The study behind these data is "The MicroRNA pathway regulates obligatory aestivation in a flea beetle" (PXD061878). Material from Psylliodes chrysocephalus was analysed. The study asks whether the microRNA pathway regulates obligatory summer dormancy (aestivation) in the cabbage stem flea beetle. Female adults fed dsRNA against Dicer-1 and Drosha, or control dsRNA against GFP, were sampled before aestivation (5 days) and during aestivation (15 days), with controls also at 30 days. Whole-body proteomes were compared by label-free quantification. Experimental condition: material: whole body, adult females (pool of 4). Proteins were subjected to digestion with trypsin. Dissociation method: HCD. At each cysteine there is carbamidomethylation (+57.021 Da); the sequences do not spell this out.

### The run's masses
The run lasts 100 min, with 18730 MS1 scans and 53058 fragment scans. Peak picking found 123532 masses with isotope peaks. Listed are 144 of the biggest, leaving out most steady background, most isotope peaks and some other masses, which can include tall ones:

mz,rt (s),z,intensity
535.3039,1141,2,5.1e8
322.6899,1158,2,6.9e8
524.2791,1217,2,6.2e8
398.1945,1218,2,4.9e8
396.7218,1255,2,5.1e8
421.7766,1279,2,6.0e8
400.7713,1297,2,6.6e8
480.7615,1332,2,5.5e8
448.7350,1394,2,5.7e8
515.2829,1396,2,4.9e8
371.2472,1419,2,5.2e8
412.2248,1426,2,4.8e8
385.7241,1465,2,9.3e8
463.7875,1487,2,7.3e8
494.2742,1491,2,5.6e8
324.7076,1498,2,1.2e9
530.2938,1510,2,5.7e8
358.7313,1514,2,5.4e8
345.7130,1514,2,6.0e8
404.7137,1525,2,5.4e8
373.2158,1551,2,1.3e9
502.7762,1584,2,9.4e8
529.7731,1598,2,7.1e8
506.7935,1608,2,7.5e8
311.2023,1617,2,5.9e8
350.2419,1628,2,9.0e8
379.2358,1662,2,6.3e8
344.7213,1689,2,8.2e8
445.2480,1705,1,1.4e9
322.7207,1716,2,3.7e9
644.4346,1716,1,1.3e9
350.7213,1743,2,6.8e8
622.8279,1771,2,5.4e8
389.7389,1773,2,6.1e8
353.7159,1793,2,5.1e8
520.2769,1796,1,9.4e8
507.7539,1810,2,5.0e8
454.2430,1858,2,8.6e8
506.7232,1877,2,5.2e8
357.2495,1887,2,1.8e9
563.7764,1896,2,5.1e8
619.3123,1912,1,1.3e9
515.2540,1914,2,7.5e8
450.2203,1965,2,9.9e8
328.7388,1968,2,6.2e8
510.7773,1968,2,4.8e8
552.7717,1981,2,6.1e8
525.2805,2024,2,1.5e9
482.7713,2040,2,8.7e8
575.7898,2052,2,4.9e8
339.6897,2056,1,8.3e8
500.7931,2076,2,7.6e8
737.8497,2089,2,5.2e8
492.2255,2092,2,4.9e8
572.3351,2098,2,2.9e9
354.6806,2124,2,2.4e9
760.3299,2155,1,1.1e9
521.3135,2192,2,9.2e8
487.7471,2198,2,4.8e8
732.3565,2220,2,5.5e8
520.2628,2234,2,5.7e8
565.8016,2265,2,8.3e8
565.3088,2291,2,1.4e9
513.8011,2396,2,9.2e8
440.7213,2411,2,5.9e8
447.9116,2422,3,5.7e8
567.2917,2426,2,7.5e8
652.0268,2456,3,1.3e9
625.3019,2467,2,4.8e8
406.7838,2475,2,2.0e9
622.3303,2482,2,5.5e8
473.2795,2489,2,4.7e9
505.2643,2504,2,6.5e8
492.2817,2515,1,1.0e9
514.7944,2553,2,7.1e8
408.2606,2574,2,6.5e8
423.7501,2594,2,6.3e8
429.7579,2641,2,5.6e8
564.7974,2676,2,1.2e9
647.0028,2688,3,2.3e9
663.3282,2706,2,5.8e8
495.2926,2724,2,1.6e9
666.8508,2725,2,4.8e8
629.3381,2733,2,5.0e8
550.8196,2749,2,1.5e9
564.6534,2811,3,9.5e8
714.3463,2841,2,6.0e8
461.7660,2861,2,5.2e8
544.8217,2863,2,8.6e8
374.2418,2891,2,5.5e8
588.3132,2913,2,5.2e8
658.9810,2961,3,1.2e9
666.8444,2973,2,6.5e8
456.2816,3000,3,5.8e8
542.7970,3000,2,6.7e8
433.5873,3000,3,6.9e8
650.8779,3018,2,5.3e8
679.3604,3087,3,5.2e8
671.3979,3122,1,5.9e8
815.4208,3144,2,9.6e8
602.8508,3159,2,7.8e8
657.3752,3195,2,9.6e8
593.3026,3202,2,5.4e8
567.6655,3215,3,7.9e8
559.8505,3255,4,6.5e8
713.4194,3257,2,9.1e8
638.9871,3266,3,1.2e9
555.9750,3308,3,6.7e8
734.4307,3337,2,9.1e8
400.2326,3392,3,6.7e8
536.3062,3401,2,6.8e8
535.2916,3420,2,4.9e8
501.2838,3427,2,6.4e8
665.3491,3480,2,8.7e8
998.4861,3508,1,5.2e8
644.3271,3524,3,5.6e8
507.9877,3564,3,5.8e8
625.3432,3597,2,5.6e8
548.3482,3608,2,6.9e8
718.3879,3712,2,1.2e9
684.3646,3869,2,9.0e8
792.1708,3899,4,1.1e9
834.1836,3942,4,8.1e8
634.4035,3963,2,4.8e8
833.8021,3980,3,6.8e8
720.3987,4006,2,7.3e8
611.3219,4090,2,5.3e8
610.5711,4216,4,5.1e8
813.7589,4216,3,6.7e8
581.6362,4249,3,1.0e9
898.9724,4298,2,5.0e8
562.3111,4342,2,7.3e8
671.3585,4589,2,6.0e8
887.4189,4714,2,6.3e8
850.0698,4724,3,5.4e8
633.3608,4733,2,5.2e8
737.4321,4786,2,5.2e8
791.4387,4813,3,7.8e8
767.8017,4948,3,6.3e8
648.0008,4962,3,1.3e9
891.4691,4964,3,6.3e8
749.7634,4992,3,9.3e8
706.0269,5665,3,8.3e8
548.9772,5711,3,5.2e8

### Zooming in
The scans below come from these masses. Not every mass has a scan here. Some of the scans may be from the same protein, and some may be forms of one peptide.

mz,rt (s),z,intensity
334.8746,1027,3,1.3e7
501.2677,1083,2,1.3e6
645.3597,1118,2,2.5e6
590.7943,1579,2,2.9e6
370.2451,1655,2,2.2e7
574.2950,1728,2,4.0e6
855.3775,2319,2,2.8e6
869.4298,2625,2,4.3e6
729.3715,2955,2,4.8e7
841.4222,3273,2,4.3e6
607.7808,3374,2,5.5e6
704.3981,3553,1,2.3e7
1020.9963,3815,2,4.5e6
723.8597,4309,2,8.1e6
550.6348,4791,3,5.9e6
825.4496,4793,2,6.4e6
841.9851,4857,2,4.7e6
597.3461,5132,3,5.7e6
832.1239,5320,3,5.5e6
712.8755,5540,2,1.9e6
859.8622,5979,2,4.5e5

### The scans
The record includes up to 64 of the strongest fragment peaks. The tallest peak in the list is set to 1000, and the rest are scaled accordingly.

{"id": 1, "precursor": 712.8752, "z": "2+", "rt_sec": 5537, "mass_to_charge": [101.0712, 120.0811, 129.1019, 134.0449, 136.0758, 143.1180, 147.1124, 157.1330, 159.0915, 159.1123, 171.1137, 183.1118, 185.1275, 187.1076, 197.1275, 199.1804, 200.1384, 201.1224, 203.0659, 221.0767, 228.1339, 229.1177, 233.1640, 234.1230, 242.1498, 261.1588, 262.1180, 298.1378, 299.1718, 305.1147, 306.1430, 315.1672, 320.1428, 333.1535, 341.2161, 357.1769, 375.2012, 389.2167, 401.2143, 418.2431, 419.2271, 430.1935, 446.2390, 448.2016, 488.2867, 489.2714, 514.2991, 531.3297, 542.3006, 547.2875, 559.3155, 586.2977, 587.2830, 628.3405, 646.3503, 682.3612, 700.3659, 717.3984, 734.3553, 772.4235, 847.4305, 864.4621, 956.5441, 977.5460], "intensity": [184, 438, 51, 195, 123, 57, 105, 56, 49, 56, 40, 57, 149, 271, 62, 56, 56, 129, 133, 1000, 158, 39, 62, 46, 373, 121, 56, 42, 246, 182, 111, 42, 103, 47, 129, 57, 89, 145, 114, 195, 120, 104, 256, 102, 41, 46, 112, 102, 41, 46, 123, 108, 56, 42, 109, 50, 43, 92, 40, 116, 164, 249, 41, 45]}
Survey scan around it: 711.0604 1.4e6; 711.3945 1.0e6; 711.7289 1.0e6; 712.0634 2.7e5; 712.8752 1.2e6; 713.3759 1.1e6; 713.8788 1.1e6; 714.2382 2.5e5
Likeliest peptide: LANFISAFLQVSD
Confidence in the match: 99%
From: GPR158/179 extracellular domain-containing protein (PSYICH_LOCUS106, A0A9P0CJJ7)
Annotated peaks: 221.0767 y2 | 120.0811 Imm-F | 242.1498 int LQ | 187.1076 int VS | 446.2390 b4 | 864.4621 b8 | 299.1718 b3 | 134.0449 y1 | 418.2431 a4 | 101.0712 Imm-Q | 847.4305 b8-NH3 | 228.1339 int QV | 185.1275 b2 | 389.2167 int FLQ | 203.0659 y2-H2O | 341.2161 int LQV | 201.1224 int IS | 559.3155 b5 | 261.1588 int FI | 419.2271 int FISA | 306.1430 int SAF | 646.3503 b6 | 430.1935 y4-H2O | 320.1428 y3 | 448.2016 y4 | 531.3297 a5 | 717.3984 b7 | 375.2012 int NFI | 233.1640 int FI-CO | 183.1118 int IS-H2O | 157.1330 a2 | 262.1180 int NF | 159.1123 int VS-CO | 200.1384 int QV-CO | 333.1535 int ANF | 234.1230 int NF-CO | 977.5460 b9 | 700.3659 b7-NH3 | 315.1672 int QVS | 628.3405 b6-H2O | 542.3006 b5-NH3 | 488.2867 int FLQV

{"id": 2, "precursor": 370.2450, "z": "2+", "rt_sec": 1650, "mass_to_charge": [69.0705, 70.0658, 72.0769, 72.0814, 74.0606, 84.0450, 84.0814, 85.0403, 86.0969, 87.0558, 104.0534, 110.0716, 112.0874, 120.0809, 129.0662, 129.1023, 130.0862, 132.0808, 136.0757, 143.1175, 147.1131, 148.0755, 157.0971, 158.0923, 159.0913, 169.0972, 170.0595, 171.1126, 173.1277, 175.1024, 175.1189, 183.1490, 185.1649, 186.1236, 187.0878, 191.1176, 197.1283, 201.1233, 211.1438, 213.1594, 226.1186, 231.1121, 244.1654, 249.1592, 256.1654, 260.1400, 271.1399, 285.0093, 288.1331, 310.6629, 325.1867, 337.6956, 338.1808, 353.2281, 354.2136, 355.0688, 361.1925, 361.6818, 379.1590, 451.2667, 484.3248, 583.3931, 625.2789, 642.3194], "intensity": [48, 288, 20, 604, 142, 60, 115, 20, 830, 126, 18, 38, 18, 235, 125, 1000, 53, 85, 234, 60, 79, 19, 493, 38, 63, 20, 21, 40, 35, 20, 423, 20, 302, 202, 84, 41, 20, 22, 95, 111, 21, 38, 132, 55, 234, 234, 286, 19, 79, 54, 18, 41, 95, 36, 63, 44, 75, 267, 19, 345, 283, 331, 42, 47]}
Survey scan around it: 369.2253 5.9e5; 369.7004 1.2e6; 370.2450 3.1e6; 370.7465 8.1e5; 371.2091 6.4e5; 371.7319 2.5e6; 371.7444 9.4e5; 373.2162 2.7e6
Likeliest peptide: unassigned

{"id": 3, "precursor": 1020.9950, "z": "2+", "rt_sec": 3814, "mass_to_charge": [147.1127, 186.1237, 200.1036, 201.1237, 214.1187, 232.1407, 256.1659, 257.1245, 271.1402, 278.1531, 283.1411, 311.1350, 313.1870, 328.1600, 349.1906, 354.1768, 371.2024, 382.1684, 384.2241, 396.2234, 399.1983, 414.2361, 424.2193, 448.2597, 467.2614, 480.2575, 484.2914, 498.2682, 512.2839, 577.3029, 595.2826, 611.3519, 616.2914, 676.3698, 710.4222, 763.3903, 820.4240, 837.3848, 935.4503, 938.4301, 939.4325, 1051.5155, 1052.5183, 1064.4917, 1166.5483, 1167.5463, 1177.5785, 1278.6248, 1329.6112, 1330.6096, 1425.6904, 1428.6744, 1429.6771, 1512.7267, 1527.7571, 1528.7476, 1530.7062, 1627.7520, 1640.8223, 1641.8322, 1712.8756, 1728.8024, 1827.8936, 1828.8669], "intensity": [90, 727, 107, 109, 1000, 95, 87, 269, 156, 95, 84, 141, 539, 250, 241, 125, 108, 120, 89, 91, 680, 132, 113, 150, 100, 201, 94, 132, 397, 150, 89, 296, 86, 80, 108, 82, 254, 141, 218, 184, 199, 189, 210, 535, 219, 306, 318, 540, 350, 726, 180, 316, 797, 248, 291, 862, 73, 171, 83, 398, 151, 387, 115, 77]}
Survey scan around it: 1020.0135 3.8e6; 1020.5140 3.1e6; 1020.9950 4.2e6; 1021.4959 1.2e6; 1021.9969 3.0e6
Likeliest peptide: NVVTDSFTIEDGSVEVAMK
Confidence in the match: 99%
From: Uncharacterized protein (PSYICH_LOCUS7920, A0A9P0GDV5)
Annotated peaks: 214.1187 b2 | 186.1237 a2 | 1278.6248 y12 | 313.1870 b3 | 1064.4917 y10 | 1728.8024 y16 | 1177.5785 y11 | 820.4240 y8 | 1512.7267 y14 | 349.1906 y3 | 935.4503 y9 | 1425.6904 y13 | 1627.7520 y15 | 448.2597 y4 | 577.3029 y5 | 414.2361 b4 | 201.1237 int VT | 278.1531 y2 | 396.2234 b4-H2O | 147.1127 y1 | 616.2914 b6 | 676.3698 y6

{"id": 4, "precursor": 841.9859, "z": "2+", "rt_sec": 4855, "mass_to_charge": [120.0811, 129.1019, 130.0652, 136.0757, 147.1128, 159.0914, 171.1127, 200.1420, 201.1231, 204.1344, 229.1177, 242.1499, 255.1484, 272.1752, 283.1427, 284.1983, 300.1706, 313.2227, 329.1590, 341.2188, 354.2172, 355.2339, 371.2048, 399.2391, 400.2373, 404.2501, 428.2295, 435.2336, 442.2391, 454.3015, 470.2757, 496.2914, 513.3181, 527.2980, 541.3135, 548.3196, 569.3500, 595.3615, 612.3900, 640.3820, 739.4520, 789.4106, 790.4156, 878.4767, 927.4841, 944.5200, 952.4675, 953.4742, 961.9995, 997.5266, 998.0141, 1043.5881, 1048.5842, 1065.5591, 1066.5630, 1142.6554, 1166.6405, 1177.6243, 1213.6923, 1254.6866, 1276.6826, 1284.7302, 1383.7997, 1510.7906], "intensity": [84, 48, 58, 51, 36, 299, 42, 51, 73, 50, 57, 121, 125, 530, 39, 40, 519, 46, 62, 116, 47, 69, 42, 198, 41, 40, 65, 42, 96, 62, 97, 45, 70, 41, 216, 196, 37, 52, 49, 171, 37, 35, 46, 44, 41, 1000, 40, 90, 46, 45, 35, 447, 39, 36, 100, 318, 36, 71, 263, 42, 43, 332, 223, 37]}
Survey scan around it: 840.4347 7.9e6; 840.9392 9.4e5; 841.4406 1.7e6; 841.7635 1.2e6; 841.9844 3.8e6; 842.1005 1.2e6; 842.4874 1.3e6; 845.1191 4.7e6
Likeliest peptide: WLVAAVVPIADIYPR
Confidence in the match: 99%
From: GPR158/179 extracellular domain-containing protein (PSYICH_LOCUS106, A0A9P0CJJ7)
Annotated peaks: 944.5200 y8 | 272.1752 y2 | 300.1706 b2 | 1043.5881 y9 | 1284.7302 y12 | 1142.6554 y10 | 159.0914 Imm-W | 1213.6923 y11 | 1383.7997 y13 | 541.3135 b5 | 399.2391 b3 | 548.3196 y4 | 640.3820 b6 | 255.1484 y2-NH3 | 242.1499 int VAA | 341.2188 int VAAV | 470.2757 b4 | 201.1231 int DI-CO | 513.3181 a5 | 355.2339 int LVAA | 229.1177 int DI | 136.0757 Imm-Y | 612.3900 a6 | 435.2336 y3 | 171.1127 int VA | 284.1983 int LVA | 739.4520 b7

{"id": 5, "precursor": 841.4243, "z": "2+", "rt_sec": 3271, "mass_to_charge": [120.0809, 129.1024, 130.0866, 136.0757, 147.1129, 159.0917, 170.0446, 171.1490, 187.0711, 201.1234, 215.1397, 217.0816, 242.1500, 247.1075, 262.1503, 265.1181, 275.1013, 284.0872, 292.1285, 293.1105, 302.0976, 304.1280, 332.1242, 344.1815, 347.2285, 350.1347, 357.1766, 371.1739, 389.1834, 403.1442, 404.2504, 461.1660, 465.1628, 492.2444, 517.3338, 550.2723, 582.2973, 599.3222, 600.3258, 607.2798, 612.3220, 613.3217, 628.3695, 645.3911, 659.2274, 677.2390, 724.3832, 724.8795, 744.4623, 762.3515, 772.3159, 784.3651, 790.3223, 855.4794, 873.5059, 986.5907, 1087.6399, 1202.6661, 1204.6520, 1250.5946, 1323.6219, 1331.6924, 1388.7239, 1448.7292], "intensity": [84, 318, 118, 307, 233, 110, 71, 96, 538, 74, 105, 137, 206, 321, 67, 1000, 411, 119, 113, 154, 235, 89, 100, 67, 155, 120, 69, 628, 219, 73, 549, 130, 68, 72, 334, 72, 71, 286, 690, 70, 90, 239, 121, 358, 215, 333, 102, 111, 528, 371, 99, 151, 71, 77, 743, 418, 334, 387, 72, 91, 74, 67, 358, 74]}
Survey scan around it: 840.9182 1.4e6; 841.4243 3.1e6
Likeliest peptide: EYGEDTLEVQIGSIK with an M+1 precursor
Confidence in the match: 99%
From: Adenine phosphoribosyltransferase (PSYICH_LOCUS2972, A0A9P0CFG7)
Annotated peaks: 265.1181 a2 | 873.5059 y8 | 404.2504 y4 | 187.0711 int GE | 744.4623 y7 | 986.5907 y9 | 275.1013 b2-H2O | 1202.6661 y11 | 645.3911 y6 | 1388.7239 y13 | 517.3338 y5 | 1087.6399 y10 | 677.2390 b6-H2O | 129.1024 y1-H2O | 136.0757 Imm-Y | 302.0976 int GED | 147.1129 y1 | 242.1500 int QI | 347.2285 y3 | 293.1105 b2 | 217.0816 int DT | 461.1660 b4-H2O | 628.3695 y6-NH3 | 350.1347 b3 | 284.0872 int GED-H2O | 130.0866 y1-NH3 | 215.1397 int TL | 332.1242 b3-H2O | 201.1234 int SI | 403.1442 int GEDT | 790.3223 b7-H2O | 357.1766 int EVQ | 465.1628 int YGED | 344.1815 int TLE | 1331.6924 y12

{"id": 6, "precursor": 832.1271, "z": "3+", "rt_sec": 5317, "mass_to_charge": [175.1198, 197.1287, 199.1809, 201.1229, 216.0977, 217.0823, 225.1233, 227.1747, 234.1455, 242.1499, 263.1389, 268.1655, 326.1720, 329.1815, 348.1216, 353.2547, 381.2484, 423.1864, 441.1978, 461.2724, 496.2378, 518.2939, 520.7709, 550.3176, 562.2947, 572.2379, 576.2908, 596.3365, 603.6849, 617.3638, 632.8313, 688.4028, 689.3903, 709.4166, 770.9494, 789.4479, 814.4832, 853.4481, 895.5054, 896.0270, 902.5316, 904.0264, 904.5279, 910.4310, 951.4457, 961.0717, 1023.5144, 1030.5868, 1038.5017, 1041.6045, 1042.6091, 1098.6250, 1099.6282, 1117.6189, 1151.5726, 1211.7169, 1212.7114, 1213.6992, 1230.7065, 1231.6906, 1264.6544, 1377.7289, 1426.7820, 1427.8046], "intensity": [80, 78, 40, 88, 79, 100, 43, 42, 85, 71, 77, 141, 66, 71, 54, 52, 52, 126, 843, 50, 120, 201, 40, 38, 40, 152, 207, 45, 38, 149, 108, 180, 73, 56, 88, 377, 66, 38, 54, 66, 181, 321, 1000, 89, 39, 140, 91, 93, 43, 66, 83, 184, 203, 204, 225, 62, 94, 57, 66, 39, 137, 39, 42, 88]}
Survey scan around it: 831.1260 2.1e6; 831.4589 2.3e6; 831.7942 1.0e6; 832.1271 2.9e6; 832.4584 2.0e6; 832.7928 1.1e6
Likeliest peptide: LSDFDKGFLQILSQLTAVGNISK
Confidence in the match: 99%
From: Glucosamine 6-phosphate N-acetyltransferase (PSYICH_LOCUS8234, A0A9P0CT57)
Annotated peaks: 789.4479 y8 | 1151.5726 b10 | 576.2908 b10^2+ | 1117.6189 y11 | 518.2939 y5 | 902.5316 y9 | 688.4028 y7 | 617.3638 y6 | 1264.6544 b11 | 632.8313 b11^2+ | 1030.5868 y10 | 1023.5144 b9 | 910.4310 b8 | 201.1229 b2 | 234.1455 y2 | 329.1815 int LSQ | 1230.7065 y12 | 461.2724 y4 | 1377.7289 b12

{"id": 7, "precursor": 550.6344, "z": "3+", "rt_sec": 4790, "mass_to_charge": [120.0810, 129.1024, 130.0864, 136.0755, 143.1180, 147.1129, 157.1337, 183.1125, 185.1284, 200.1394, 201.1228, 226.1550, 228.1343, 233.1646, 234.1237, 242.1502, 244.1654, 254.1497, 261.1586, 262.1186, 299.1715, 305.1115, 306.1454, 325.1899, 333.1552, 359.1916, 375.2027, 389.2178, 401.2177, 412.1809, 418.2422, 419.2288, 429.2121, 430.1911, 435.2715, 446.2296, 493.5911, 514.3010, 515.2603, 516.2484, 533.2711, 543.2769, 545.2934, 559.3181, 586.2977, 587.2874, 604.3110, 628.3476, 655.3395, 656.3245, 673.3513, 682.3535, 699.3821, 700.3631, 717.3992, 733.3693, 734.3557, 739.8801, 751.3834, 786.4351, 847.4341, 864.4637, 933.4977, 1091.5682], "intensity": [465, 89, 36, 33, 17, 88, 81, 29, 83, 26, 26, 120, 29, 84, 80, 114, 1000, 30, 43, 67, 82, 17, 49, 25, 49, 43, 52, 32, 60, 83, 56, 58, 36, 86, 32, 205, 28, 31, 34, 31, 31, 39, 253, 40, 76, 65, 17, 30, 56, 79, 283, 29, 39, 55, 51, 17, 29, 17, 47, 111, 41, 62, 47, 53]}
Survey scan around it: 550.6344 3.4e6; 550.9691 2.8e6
Compared with scan 1, this peptide measures about 225.15 Da heavier. Shared peaks include that scan's b2, b3, b5, b7 and b8. Moved by the same mass: scan 1's y1 to 359.1916 (y3 here), y2 to 446.2296 (y4 here), y3 to 545.2934 (y5 here), y4 to 673.3513 (y6 here).
Likeliest peptide: LANFISAFLQVSDPK
Confidence in the match: 99%
From: GPR158/179 extracellular domain-containing protein (PSYICH_LOCUS106, A0A9P0CJJ7)
Annotated peaks: 244.1654 y2 | 120.0810 Imm-F | 673.3513 y6 | 545.2934 y5 | 446.2296 y4 | 226.1550 y2-H2O | 242.1502 int LQ | 786.4351 y7 | 129.1024 y1-H2O | 147.1129 y1 | 430.1911 int QVSD | 233.1646 int FI-CO | 185.1284 b2 | 299.1715 b3 | 157.1337 a2 | 234.1237 int NF-CO | 656.3245 y6-NH3 | 262.1186 int NF | 864.4637 b8 | 419.2288 int FISA | 655.3395 y6-H2O | 700.3631 b7-NH3 | 1091.5682 y10 | 375.2027 int NFI | 717.3992 b7 | 306.1454 int SAF | 333.1552 int ANF | 933.4977 y8 | 359.1916 y3 | 261.1586 int FI | 847.4341 b8-NH3 | 559.3181 b5 | 699.3821 b7-H2O | 429.2121 b4-NH3 | 130.0864 y1-NH3 | 389.2178 int FLQ | 628.3476 b6-H2O | 228.1343 int QV | 183.1125 int IS-H2O | 201.1228 int IS | 200.1394 int QV-CO

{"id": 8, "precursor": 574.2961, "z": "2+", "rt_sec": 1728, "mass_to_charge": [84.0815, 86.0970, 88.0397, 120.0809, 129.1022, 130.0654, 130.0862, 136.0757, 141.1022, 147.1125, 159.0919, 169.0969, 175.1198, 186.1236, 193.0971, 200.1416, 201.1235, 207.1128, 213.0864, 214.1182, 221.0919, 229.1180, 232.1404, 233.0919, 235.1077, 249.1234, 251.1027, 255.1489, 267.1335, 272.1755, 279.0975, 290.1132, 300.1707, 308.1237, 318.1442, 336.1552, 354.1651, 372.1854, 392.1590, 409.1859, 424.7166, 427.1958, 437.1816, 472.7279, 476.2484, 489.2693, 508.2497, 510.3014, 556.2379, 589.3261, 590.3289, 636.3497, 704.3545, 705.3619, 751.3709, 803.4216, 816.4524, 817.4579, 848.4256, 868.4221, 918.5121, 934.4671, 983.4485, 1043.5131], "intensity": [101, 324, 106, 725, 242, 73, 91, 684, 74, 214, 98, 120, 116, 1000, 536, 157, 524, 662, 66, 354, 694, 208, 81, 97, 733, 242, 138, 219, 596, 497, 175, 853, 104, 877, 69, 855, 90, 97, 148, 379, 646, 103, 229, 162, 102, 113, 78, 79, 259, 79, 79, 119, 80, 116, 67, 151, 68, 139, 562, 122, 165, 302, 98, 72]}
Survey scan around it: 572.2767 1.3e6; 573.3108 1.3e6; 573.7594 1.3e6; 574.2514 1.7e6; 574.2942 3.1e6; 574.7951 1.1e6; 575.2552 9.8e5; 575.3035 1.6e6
Likeliest peptide: WLPDKFEGR
Confidence in the match: 99%
From: GPR158/179 extracellular domain-containing protein (PSYICH_LOCUS106, A0A9P0CJJ7)
Annotated peaks: 120.0809 Imm-F | 424.7166 y7^2+ | 848.4256 y7 | 272.1755 a2 | 86.0970 Imm-L/I | 636.3497 y5 | 175.1198 y1 | 88.0397 Imm-D | 300.1707 b2 | 84.0815 Imm-K-NH3 | 159.0919 Imm-W | 232.1404 y2 | 508.2497 y4 | 751.3709 y6

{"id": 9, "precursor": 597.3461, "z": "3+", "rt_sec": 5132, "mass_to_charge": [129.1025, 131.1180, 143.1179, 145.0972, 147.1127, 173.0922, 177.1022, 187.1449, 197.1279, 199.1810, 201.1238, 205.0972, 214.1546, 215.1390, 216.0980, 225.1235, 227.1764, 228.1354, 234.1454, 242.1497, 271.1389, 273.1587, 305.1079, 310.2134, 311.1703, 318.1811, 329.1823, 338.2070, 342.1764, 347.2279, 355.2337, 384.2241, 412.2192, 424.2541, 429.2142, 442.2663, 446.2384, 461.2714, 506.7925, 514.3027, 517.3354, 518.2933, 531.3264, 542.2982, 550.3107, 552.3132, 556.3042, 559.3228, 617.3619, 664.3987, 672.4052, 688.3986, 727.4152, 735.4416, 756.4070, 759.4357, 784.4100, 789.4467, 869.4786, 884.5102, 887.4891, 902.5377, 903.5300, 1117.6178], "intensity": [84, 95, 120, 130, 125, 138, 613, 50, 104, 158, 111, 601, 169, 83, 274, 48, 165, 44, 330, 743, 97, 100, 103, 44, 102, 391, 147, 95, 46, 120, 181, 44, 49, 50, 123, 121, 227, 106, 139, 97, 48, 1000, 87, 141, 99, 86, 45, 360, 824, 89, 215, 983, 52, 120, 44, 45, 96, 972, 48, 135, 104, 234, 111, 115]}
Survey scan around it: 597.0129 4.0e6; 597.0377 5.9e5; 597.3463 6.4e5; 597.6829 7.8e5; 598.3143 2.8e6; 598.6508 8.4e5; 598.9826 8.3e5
Likeliest peptide: GFLQILSQLTAVGNISK with an M+1 precursor
Confidence in the match: 99%
From: Glucosamine 6-phosphate N-acetyltransferase (PSYICH_LOCUS8234, A0A9P0CT57)
Annotated peaks: 518.2933 y5 | 688.3986 y7 | 789.4467 y8 | 617.3619 y6 | 242.1497 int LQ | 177.1022 a2 | 205.0972 b2 | 318.1811 b3 | 559.3228 b5 | 234.1454 y2 | 216.0980 int SQ | 902.5377 y9 | 446.2384 b4 | 672.4052 b6 | 355.2337 int LQI | 214.1546 int LQ-CO | 227.1764 int IL | 199.1810 int IL-CO | 329.1823 int LSQ | 542.2982 b5-NH3 | 506.7925 y10-H2O^2+ | 173.0922 int TA | 145.0972 int TA-CO | 147.1127 y1 | 429.2142 b4-NH3 | 442.2663 int QILS | 347.2279 y3 | 1117.6178 y11 | 201.1238 int LS | 461.2714 y4 | 887.4891 b8 | 197.1279 int LT-H2O | 311.1703 int LSQ-H2O | 550.3107 y11-H2O^2+ | 271.1389 int VGN | 531.3264 a5 | 129.1025 y1-H2O | 215.1390 int LT | 727.4152 y14-H2O^2+ | 187.1449 int LT-CO | 869.4786 b8-H2O | 342.1764 int AVGN | 759.4357 b7 | 384.2241 int VGNI | 228.1354 int NI

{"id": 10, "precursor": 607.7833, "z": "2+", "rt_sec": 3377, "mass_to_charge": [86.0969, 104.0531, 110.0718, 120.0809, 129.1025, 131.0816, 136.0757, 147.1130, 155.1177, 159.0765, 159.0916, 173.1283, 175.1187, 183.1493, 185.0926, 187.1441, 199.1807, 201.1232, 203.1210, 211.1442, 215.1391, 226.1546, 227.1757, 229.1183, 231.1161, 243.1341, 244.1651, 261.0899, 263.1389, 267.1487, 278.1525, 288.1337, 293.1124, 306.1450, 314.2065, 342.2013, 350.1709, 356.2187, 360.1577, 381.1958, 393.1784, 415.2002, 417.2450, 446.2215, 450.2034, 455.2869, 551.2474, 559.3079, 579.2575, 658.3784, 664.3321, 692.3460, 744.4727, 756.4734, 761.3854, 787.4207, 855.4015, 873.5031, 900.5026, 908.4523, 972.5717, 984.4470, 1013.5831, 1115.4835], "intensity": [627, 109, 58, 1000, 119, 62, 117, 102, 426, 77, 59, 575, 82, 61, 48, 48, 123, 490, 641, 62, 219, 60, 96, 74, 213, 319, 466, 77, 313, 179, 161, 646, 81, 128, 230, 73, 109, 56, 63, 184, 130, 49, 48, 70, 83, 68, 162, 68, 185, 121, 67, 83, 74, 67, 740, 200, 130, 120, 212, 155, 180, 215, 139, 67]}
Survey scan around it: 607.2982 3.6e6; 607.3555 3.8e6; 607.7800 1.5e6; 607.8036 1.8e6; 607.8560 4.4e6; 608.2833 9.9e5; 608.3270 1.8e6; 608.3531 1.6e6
Likeliest peptide: VMEYIWDMK
Confidence in the match: 99%
From: GPR158/179 extracellular domain-containing protein (PSYICH_LOCUS106, A0A9P0CJJ7)
Annotated peaks: 203.1210 a2 | 86.0969 Imm-L/I | 984.4470 y7 | 231.1161 b2 | 579.2575 y4 | 278.1525 y2 | 393.1784 y3 | 855.4015 y6 | 129.1025 y1-H2O | 136.0757 Imm-Y | 104.0531 Imm-M | 147.1130 y1 | 692.3460 y5 | 1115.4835 y8 | 360.1577 b3 | 159.0916 Imm-W
Looks chimeric with: SIILEVISDPK [z=2] - 201.1232 b2 | 244.1651 y2 | 314.2065 b3 | 446.2215 y4 | 559.3079 y5 | 658.3784 y6 | 787.4207 y7 | 900.5026 y8 | 1013.5831 y9

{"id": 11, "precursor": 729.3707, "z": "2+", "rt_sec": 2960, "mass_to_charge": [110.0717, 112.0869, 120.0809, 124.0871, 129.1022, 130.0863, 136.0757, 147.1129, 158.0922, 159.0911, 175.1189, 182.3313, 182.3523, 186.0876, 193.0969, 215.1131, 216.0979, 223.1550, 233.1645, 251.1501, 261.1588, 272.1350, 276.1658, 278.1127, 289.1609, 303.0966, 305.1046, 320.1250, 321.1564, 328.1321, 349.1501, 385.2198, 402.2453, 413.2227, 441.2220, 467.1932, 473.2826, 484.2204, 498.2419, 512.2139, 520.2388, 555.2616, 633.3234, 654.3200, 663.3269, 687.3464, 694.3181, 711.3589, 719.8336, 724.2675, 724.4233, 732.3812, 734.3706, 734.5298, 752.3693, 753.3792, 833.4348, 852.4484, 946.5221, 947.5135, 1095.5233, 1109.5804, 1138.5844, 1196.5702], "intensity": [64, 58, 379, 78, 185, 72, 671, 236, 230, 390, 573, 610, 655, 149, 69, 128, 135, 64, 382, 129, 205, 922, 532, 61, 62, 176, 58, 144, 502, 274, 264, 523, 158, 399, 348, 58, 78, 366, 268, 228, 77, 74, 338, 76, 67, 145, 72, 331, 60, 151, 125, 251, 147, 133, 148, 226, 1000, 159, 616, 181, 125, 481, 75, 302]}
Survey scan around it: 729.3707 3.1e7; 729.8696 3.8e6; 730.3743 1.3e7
Likeliest peptide: AGGYYITVIEDTR
Confidence in the match: 99%
From: Glucosamine 6-phosphate N-acetyltransferase (PSYICH_LOCUS8234, A0A9P0CT57)
Annotated peaks: 833.4348 y7 | 136.0757 Imm-Y | 946.5221 y8 | 175.1189 y1 | 276.1658 y2 | 321.1564 a4 | 1109.5804 y9 | 484.2204 a5 | 633.3234 y5 | 349.1501 b4 | 732.3812 y6 | 158.0922 a3 | 512.2139 b5 | 186.0876 b3 | 520.2388 y4 | 278.1127 int GGY | 112.0869 Imm-R-NH3

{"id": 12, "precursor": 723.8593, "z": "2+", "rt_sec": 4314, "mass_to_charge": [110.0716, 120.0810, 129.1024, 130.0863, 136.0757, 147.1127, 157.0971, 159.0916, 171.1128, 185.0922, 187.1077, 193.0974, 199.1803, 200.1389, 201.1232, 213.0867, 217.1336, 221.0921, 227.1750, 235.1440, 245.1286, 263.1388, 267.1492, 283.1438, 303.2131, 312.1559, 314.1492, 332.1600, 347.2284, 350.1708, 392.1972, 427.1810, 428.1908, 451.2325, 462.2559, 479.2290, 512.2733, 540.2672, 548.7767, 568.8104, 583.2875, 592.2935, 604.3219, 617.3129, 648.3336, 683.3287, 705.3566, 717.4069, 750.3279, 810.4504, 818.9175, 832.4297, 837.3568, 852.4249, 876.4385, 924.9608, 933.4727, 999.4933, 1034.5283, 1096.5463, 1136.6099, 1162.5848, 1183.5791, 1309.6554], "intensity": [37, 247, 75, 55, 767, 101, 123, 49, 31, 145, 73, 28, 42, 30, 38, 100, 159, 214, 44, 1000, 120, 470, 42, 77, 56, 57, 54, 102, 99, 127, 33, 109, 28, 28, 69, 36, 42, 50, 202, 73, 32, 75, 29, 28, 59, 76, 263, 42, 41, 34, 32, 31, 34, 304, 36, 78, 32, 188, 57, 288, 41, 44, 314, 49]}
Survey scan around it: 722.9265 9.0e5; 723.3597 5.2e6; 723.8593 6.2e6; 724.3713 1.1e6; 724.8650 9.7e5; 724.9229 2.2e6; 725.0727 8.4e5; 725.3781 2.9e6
Likeliest peptide: YVSPFFGWDSLK with an M+1 precursor
Confidence in the match: 99%
From: GPR158/179 extracellular domain-containing protein (PSYICH_LOCUS106, A0A9P0CJJ7)
Annotated peaks: 235.1440 a2 | 136.0757 Imm-Y | 263.1388 b2 | 1183.5791 y10 | 852.4249 y7 | 1096.5463 y9 | 705.3566 y6 | 120.0810 Imm-F | 548.7767 y9^2+ | 999.4933 y8 | 185.0922 int SP | 350.1708 b3 | 157.0971 int SP-CO | 245.1286 b2-H2O | 332.1600 b3-H2O | 147.1127 y1 | 347.2284 y3 | 129.1024 y1-H2O | 592.2935 y10^2+ | 187.1077 int VS | 462.2559 y4 | 648.3336 y5 | 130.0863 y1-NH3 | 540.2672 y9-NH3^2+ | 159.0916 Imm-W | 750.3279 int PFFGWD | 201.1232 int SL | 479.2290 int SPFF | 392.1972 int PFF | 583.2875 y10-H2O^2+

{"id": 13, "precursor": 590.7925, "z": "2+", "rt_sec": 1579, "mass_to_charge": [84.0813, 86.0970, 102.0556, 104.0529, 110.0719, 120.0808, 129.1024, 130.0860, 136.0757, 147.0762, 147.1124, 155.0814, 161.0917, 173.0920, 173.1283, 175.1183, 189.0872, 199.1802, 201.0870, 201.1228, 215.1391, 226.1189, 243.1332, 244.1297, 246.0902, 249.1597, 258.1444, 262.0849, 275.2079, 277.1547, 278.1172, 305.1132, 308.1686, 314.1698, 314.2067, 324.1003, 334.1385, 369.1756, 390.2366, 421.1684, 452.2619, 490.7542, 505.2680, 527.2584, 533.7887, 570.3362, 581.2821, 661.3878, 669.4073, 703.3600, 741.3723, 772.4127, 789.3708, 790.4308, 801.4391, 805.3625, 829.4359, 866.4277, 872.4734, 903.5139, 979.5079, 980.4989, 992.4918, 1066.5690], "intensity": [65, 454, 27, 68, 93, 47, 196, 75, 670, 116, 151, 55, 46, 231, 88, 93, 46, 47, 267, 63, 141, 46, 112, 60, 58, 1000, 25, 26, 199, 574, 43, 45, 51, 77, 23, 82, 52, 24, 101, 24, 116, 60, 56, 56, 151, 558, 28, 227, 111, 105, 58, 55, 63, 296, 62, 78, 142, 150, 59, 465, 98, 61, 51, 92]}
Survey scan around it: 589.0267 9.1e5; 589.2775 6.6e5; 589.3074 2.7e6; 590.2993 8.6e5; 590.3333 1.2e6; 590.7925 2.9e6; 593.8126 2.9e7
Likeliest peptide: TSYCVPIQGR
Confidence in the match: 99%
From: a variant or close relative of GPR158/179 extracellular domain-containing protein (PSYICH_LOCUS106, A0A9P0CJJ7)
Annotated peaks: 136.0757 Imm-Y | 277.1547 y5-NH3^2+ | 570.3362 y5 | 86.0970 Imm-L/I | 829.4359 y7 | 669.4073 y6 | 175.1183 y1 | 334.1385 b3-H2O | 992.4918 y8 | 161.0917 a2 | 189.0872 b2
Looks chimeric with: LYLEASLDKK [z=2] - 147.1124 y1 | 275.2079 y2 | 390.2366 b3 | 661.3878 y6 | 790.4308 b7 | 903.5139 y8

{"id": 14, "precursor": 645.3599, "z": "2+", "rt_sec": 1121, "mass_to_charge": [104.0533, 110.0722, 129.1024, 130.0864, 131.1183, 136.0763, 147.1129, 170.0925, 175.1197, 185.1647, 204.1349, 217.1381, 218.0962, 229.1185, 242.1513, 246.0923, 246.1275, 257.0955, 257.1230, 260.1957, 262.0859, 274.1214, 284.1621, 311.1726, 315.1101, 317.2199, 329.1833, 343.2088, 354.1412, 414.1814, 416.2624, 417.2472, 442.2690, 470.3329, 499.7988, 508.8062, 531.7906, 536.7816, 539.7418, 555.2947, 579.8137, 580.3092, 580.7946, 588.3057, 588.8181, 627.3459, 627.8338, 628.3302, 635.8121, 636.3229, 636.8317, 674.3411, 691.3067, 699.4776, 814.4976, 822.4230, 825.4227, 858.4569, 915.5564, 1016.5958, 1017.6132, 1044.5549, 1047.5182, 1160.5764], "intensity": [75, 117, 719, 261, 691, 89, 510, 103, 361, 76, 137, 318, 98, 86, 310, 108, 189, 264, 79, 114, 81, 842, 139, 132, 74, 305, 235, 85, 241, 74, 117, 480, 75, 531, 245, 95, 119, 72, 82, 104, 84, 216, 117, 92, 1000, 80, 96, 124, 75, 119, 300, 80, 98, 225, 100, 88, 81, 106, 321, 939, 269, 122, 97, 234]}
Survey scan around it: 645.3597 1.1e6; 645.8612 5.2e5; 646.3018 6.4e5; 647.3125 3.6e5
Likeliest peptide: ICTTDTKPIIK
Confidence in the match: 99%
From: Uncharacterized protein (PSYICH_LOCUS7920, A0A9P0GDV5)
Annotated peaks: 588.8181 y10^2+ | 1016.5958 y9 | 274.1214 b2 | 129.1024 y1-H2O | 470.3329 y4 | 147.1129 y1 | 915.5564 y8 | 130.0864 y1-NH3 | 499.7988 y9-H2O^2+ | 699.4776 y6 | 580.3092 y10-NH3^2+ | 246.1275 a2 | 260.1957 y2 | 814.4976 y7 | 508.8062 y9^2+ | 579.8137 y10-H2O^2+ | 262.0859 int CT

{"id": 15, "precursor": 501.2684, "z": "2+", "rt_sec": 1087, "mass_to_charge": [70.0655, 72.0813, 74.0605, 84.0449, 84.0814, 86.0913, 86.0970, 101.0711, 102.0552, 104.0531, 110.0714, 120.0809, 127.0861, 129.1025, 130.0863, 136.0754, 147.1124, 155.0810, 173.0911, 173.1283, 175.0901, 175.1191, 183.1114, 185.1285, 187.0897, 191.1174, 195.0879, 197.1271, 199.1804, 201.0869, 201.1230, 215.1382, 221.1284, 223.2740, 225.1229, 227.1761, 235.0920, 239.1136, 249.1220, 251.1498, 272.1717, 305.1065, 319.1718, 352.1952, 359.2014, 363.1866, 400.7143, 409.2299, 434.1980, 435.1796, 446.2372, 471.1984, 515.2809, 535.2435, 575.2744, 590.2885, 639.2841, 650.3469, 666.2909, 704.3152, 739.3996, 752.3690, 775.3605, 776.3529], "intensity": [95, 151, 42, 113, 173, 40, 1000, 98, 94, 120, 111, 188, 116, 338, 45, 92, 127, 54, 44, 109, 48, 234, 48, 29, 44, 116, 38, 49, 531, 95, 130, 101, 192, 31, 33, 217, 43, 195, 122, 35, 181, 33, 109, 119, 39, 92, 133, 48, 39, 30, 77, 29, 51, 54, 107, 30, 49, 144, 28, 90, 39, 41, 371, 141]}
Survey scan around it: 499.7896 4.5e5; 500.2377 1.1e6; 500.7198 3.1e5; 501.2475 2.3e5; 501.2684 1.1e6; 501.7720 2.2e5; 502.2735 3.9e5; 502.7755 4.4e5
Likeliest peptide: LLAEESPSR
Confidence in the match: 85%
From: ABC transporter G family member 23 (PSYICH_LOCUS3868, A0A9P0GAE4)
Annotated peaks: 86.0970 Imm-L/I | 199.1804 a2 | 775.3605 y7 | 175.1191 y1 | 227.1761 b2 | 84.0449 Imm-E-H2O | 575.2744 y5 | 70.0655 Imm-P | 102.0552 Imm-E | 704.3152 y6 | 446.2372 y4 | 359.2014 y3

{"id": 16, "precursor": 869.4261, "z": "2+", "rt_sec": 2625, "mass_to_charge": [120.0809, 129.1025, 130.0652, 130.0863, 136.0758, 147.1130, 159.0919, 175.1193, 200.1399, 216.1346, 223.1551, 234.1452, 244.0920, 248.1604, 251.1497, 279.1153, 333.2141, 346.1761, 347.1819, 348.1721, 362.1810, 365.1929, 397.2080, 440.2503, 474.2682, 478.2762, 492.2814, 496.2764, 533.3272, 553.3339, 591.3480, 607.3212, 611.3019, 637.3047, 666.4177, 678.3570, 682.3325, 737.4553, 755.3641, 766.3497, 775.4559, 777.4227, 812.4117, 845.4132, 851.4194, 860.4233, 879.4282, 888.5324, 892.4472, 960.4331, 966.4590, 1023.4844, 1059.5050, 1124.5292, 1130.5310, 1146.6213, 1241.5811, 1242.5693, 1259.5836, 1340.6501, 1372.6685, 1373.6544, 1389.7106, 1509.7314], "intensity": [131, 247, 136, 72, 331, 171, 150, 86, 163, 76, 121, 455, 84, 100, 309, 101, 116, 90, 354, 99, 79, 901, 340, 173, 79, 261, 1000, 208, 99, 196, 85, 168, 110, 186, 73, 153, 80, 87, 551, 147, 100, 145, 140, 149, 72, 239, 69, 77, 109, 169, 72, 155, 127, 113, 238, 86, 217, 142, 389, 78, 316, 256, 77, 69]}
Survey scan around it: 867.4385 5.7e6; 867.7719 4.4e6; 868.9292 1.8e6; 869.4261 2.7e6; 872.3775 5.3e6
Likeliest peptide: NLHLEAVDYADVYSK with an M+1 precursor
Confidence in the match: 99%
From: Uncharacterized protein (PSYICH_LOCUS7920, A0A9P0GDV5)
Annotated peaks: 365.1929 b3 | 755.3641 y13^2+ | 234.1452 y2 | 1259.5836 y11 | 347.1819 b3-H2O | 397.2080 y3 | 136.0758 Imm-Y | 1372.6685 y12 | 251.1497 int LH | 478.2762 b4 | 129.1025 y1-H2O | 860.4233 precursor-NH3^2+ | 1130.5310 y10 | 1241.5811 b11 | 496.2764 y4 | 147.1130 y1 | 960.4331 y8 | 607.3212 b5 | 200.1399 a2 | 678.3570 b6 | 845.4132 y7 | 777.4227 b7 | 1242.5693 y11-NH3 | 1059.5050 y9 | 223.1551 int LH-CO | 611.3019 y5 | 892.4472 b8 | 348.1721 b3-NH3 | 682.3325 y6 | 1340.6501 b12 | 216.1346 y2-H2O | 130.0863 y1-NH3 | 1509.7314 y13

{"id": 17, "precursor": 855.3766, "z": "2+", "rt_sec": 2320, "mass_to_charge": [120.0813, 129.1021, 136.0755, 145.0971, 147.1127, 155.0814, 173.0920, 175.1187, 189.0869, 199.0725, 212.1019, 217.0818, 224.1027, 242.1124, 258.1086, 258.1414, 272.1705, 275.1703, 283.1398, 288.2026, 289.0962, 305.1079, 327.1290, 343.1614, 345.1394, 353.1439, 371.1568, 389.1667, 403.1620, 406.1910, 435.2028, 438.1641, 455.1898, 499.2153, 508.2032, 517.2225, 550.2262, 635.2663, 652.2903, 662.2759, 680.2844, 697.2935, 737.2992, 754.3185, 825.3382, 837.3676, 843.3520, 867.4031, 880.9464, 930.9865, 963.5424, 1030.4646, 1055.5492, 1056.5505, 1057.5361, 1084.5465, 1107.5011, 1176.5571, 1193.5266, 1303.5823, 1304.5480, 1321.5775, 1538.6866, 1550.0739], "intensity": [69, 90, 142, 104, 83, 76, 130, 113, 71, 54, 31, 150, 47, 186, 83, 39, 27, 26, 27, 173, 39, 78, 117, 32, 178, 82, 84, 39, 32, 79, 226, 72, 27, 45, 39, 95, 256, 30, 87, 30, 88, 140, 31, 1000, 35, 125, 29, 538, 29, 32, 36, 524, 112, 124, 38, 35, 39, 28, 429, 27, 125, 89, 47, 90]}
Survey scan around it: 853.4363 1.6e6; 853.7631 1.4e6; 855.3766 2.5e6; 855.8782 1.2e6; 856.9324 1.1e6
Likeliest peptide: ATSEQYYIGFDCQK
Confidence in the match: 99%
From: GPR158/179 extracellular domain-containing protein (PSYICH_LOCUS106, A0A9P0CJJ7)
Annotated peaks: 754.3185 y6 | 867.4031 y7 | 1030.4646 y8 | 1193.5266 y9 | 550.2262 y4 | 435.2028 y3 | 242.1124 b3-H2O | 345.1394 int SEQ | 217.0818 int SE | 136.0755 Imm-Y | 697.2935 y5 | 173.0920 b2 | 1304.5480 y10-NH3 | 327.1290 int SEQ-H2O | 145.0971 a2 | 517.2225 b5 | 129.1021 y1-H2O | 1321.5775 y10 | 680.2844 b6 | 652.2903 y10-H2O^2+ | 371.1568 b4-H2O | 258.1086 int EQ | 147.1127 y1 | 155.0814 b2-H2O | 189.0869 int TS | 120.0813 Imm-F | 199.0725 int SE-H2O | 499.2153 b5-H2O | 289.0962 int CQ | 508.2032 int SEQY | 258.1414 y2-NH3 | 389.1667 b4 | 825.3382 b7-H2O | 737.2992 y6-NH3 | 662.2759 b6-H2O | 843.3520 b7 | 455.1898 int QYY | 1303.5823 y10-H2O | 275.1703 y2

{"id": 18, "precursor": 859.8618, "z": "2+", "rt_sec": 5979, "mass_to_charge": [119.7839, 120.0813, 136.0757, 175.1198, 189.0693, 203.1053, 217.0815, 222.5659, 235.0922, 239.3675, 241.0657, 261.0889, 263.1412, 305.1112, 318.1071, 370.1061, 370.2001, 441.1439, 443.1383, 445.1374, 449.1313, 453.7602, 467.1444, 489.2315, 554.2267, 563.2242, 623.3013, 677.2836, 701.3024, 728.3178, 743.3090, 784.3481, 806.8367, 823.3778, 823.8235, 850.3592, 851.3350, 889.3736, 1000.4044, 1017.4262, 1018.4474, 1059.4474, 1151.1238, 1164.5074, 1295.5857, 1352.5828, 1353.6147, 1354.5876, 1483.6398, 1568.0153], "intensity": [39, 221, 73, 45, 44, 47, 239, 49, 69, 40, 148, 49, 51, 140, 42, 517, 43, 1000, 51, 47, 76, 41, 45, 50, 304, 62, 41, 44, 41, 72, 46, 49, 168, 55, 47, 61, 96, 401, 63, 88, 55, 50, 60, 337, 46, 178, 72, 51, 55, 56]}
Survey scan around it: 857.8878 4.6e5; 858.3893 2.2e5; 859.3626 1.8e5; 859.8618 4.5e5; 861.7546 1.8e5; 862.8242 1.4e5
Likeliest peptide: no reliable match

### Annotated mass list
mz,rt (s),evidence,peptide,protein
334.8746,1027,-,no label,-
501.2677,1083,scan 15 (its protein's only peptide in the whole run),LLAEESPSR,ABC transporter G family member 23 (A0A9P0GAE4) (rests on one peptide)
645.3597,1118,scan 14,ICTTDTKPIIK,Uncharacterized protein (A0A9P0GDV5)
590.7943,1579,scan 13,TSYCVPIQGR,a variant or close relative of GPR158/179 extracellular domain-containing protein (A0A9P0CJJ7)
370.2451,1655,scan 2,no label,-
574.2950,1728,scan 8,WLPDKFEGR,GPR158/179 extracellular domain-containing protein (A0A9P0CJJ7)
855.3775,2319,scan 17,ATSEQYYIGFDCQK,GPR158/179 extracellular domain-containing protein (A0A9P0CJJ7)
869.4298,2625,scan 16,NLHLEAVDYADVYSK with an M+1 precursor,Uncharacterized protein (A0A9P0GDV5)
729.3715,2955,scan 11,AGGYYITVIEDTR,Glucosamine 6-phosphate N-acetyltransferase (A0A9P0CT57)
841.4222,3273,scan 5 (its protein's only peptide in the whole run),EYGEDTLEVQIGSIK with an M+1 precursor,Adenine phosphoribosyltransferase (A0A9P0CFG7) (rests on one peptide)
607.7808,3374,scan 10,VMEYIWDMK,GPR158/179 extracellular domain-containing protein (A0A9P0CJJ7)
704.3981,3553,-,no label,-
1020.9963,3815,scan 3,NVVTDSFTIEDGSVEVAMK,Uncharacterized protein (A0A9P0GDV5)
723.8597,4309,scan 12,YVSPFFGWDSLK with an M+1 precursor,GPR158/179 extracellular domain-containing protein (A0A9P0CJJ7)
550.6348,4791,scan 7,LANFISAFLQVSDPK,GPR158/179 extracellular domain-containing protein (A0A9P0CJJ7)
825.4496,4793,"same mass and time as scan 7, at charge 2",LANFISAFLQVSDPK,GPR158/179 extracellular domain-containing protein (A0A9P0CJJ7)
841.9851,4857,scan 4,WLVAAVVPIADIYPR,GPR158/179 extracellular domain-containing protein (A0A9P0CJJ7)
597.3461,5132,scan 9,GFLQILSQLTAVGNISK with an M+1 precursor,Glucosamine 6-phosphate N-acetyltransferase (A0A9P0CT57)
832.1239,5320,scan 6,LSDFDKGFLQILSQLTAVGNISK,Glucosamine 6-phosphate N-acetyltransferase (A0A9P0CT57)
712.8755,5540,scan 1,LANFISAFLQVSD,GPR158/179 extracellular domain-containing protein (A0A9P0CJJ7)
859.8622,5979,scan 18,no label,-

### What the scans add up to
- Scans 1, 4, 7, 8, 10, 12, 13 and 17: 8 peptides of GPR158/179 extracellular domain-containing protein (PSYICH_LOCUS106, A0A9P0CJJ7) or of its close relatives.
- Scans 3, 14 and 16: 3 peptides of Uncharacterized protein (PSYICH_LOCUS7920, A0A9P0GDV5). These scans cover residues 79-93, 100-118 and 203-213 of its 266 residues.
- Scans 6, 9 and 11: 3 peptides of Glucosamine 6-phosphate N-acetyltransferase (PSYICH_LOCUS8234, A0A9P0CT57). These scans cover residues 60-82 and 95-107 of its 204 residues.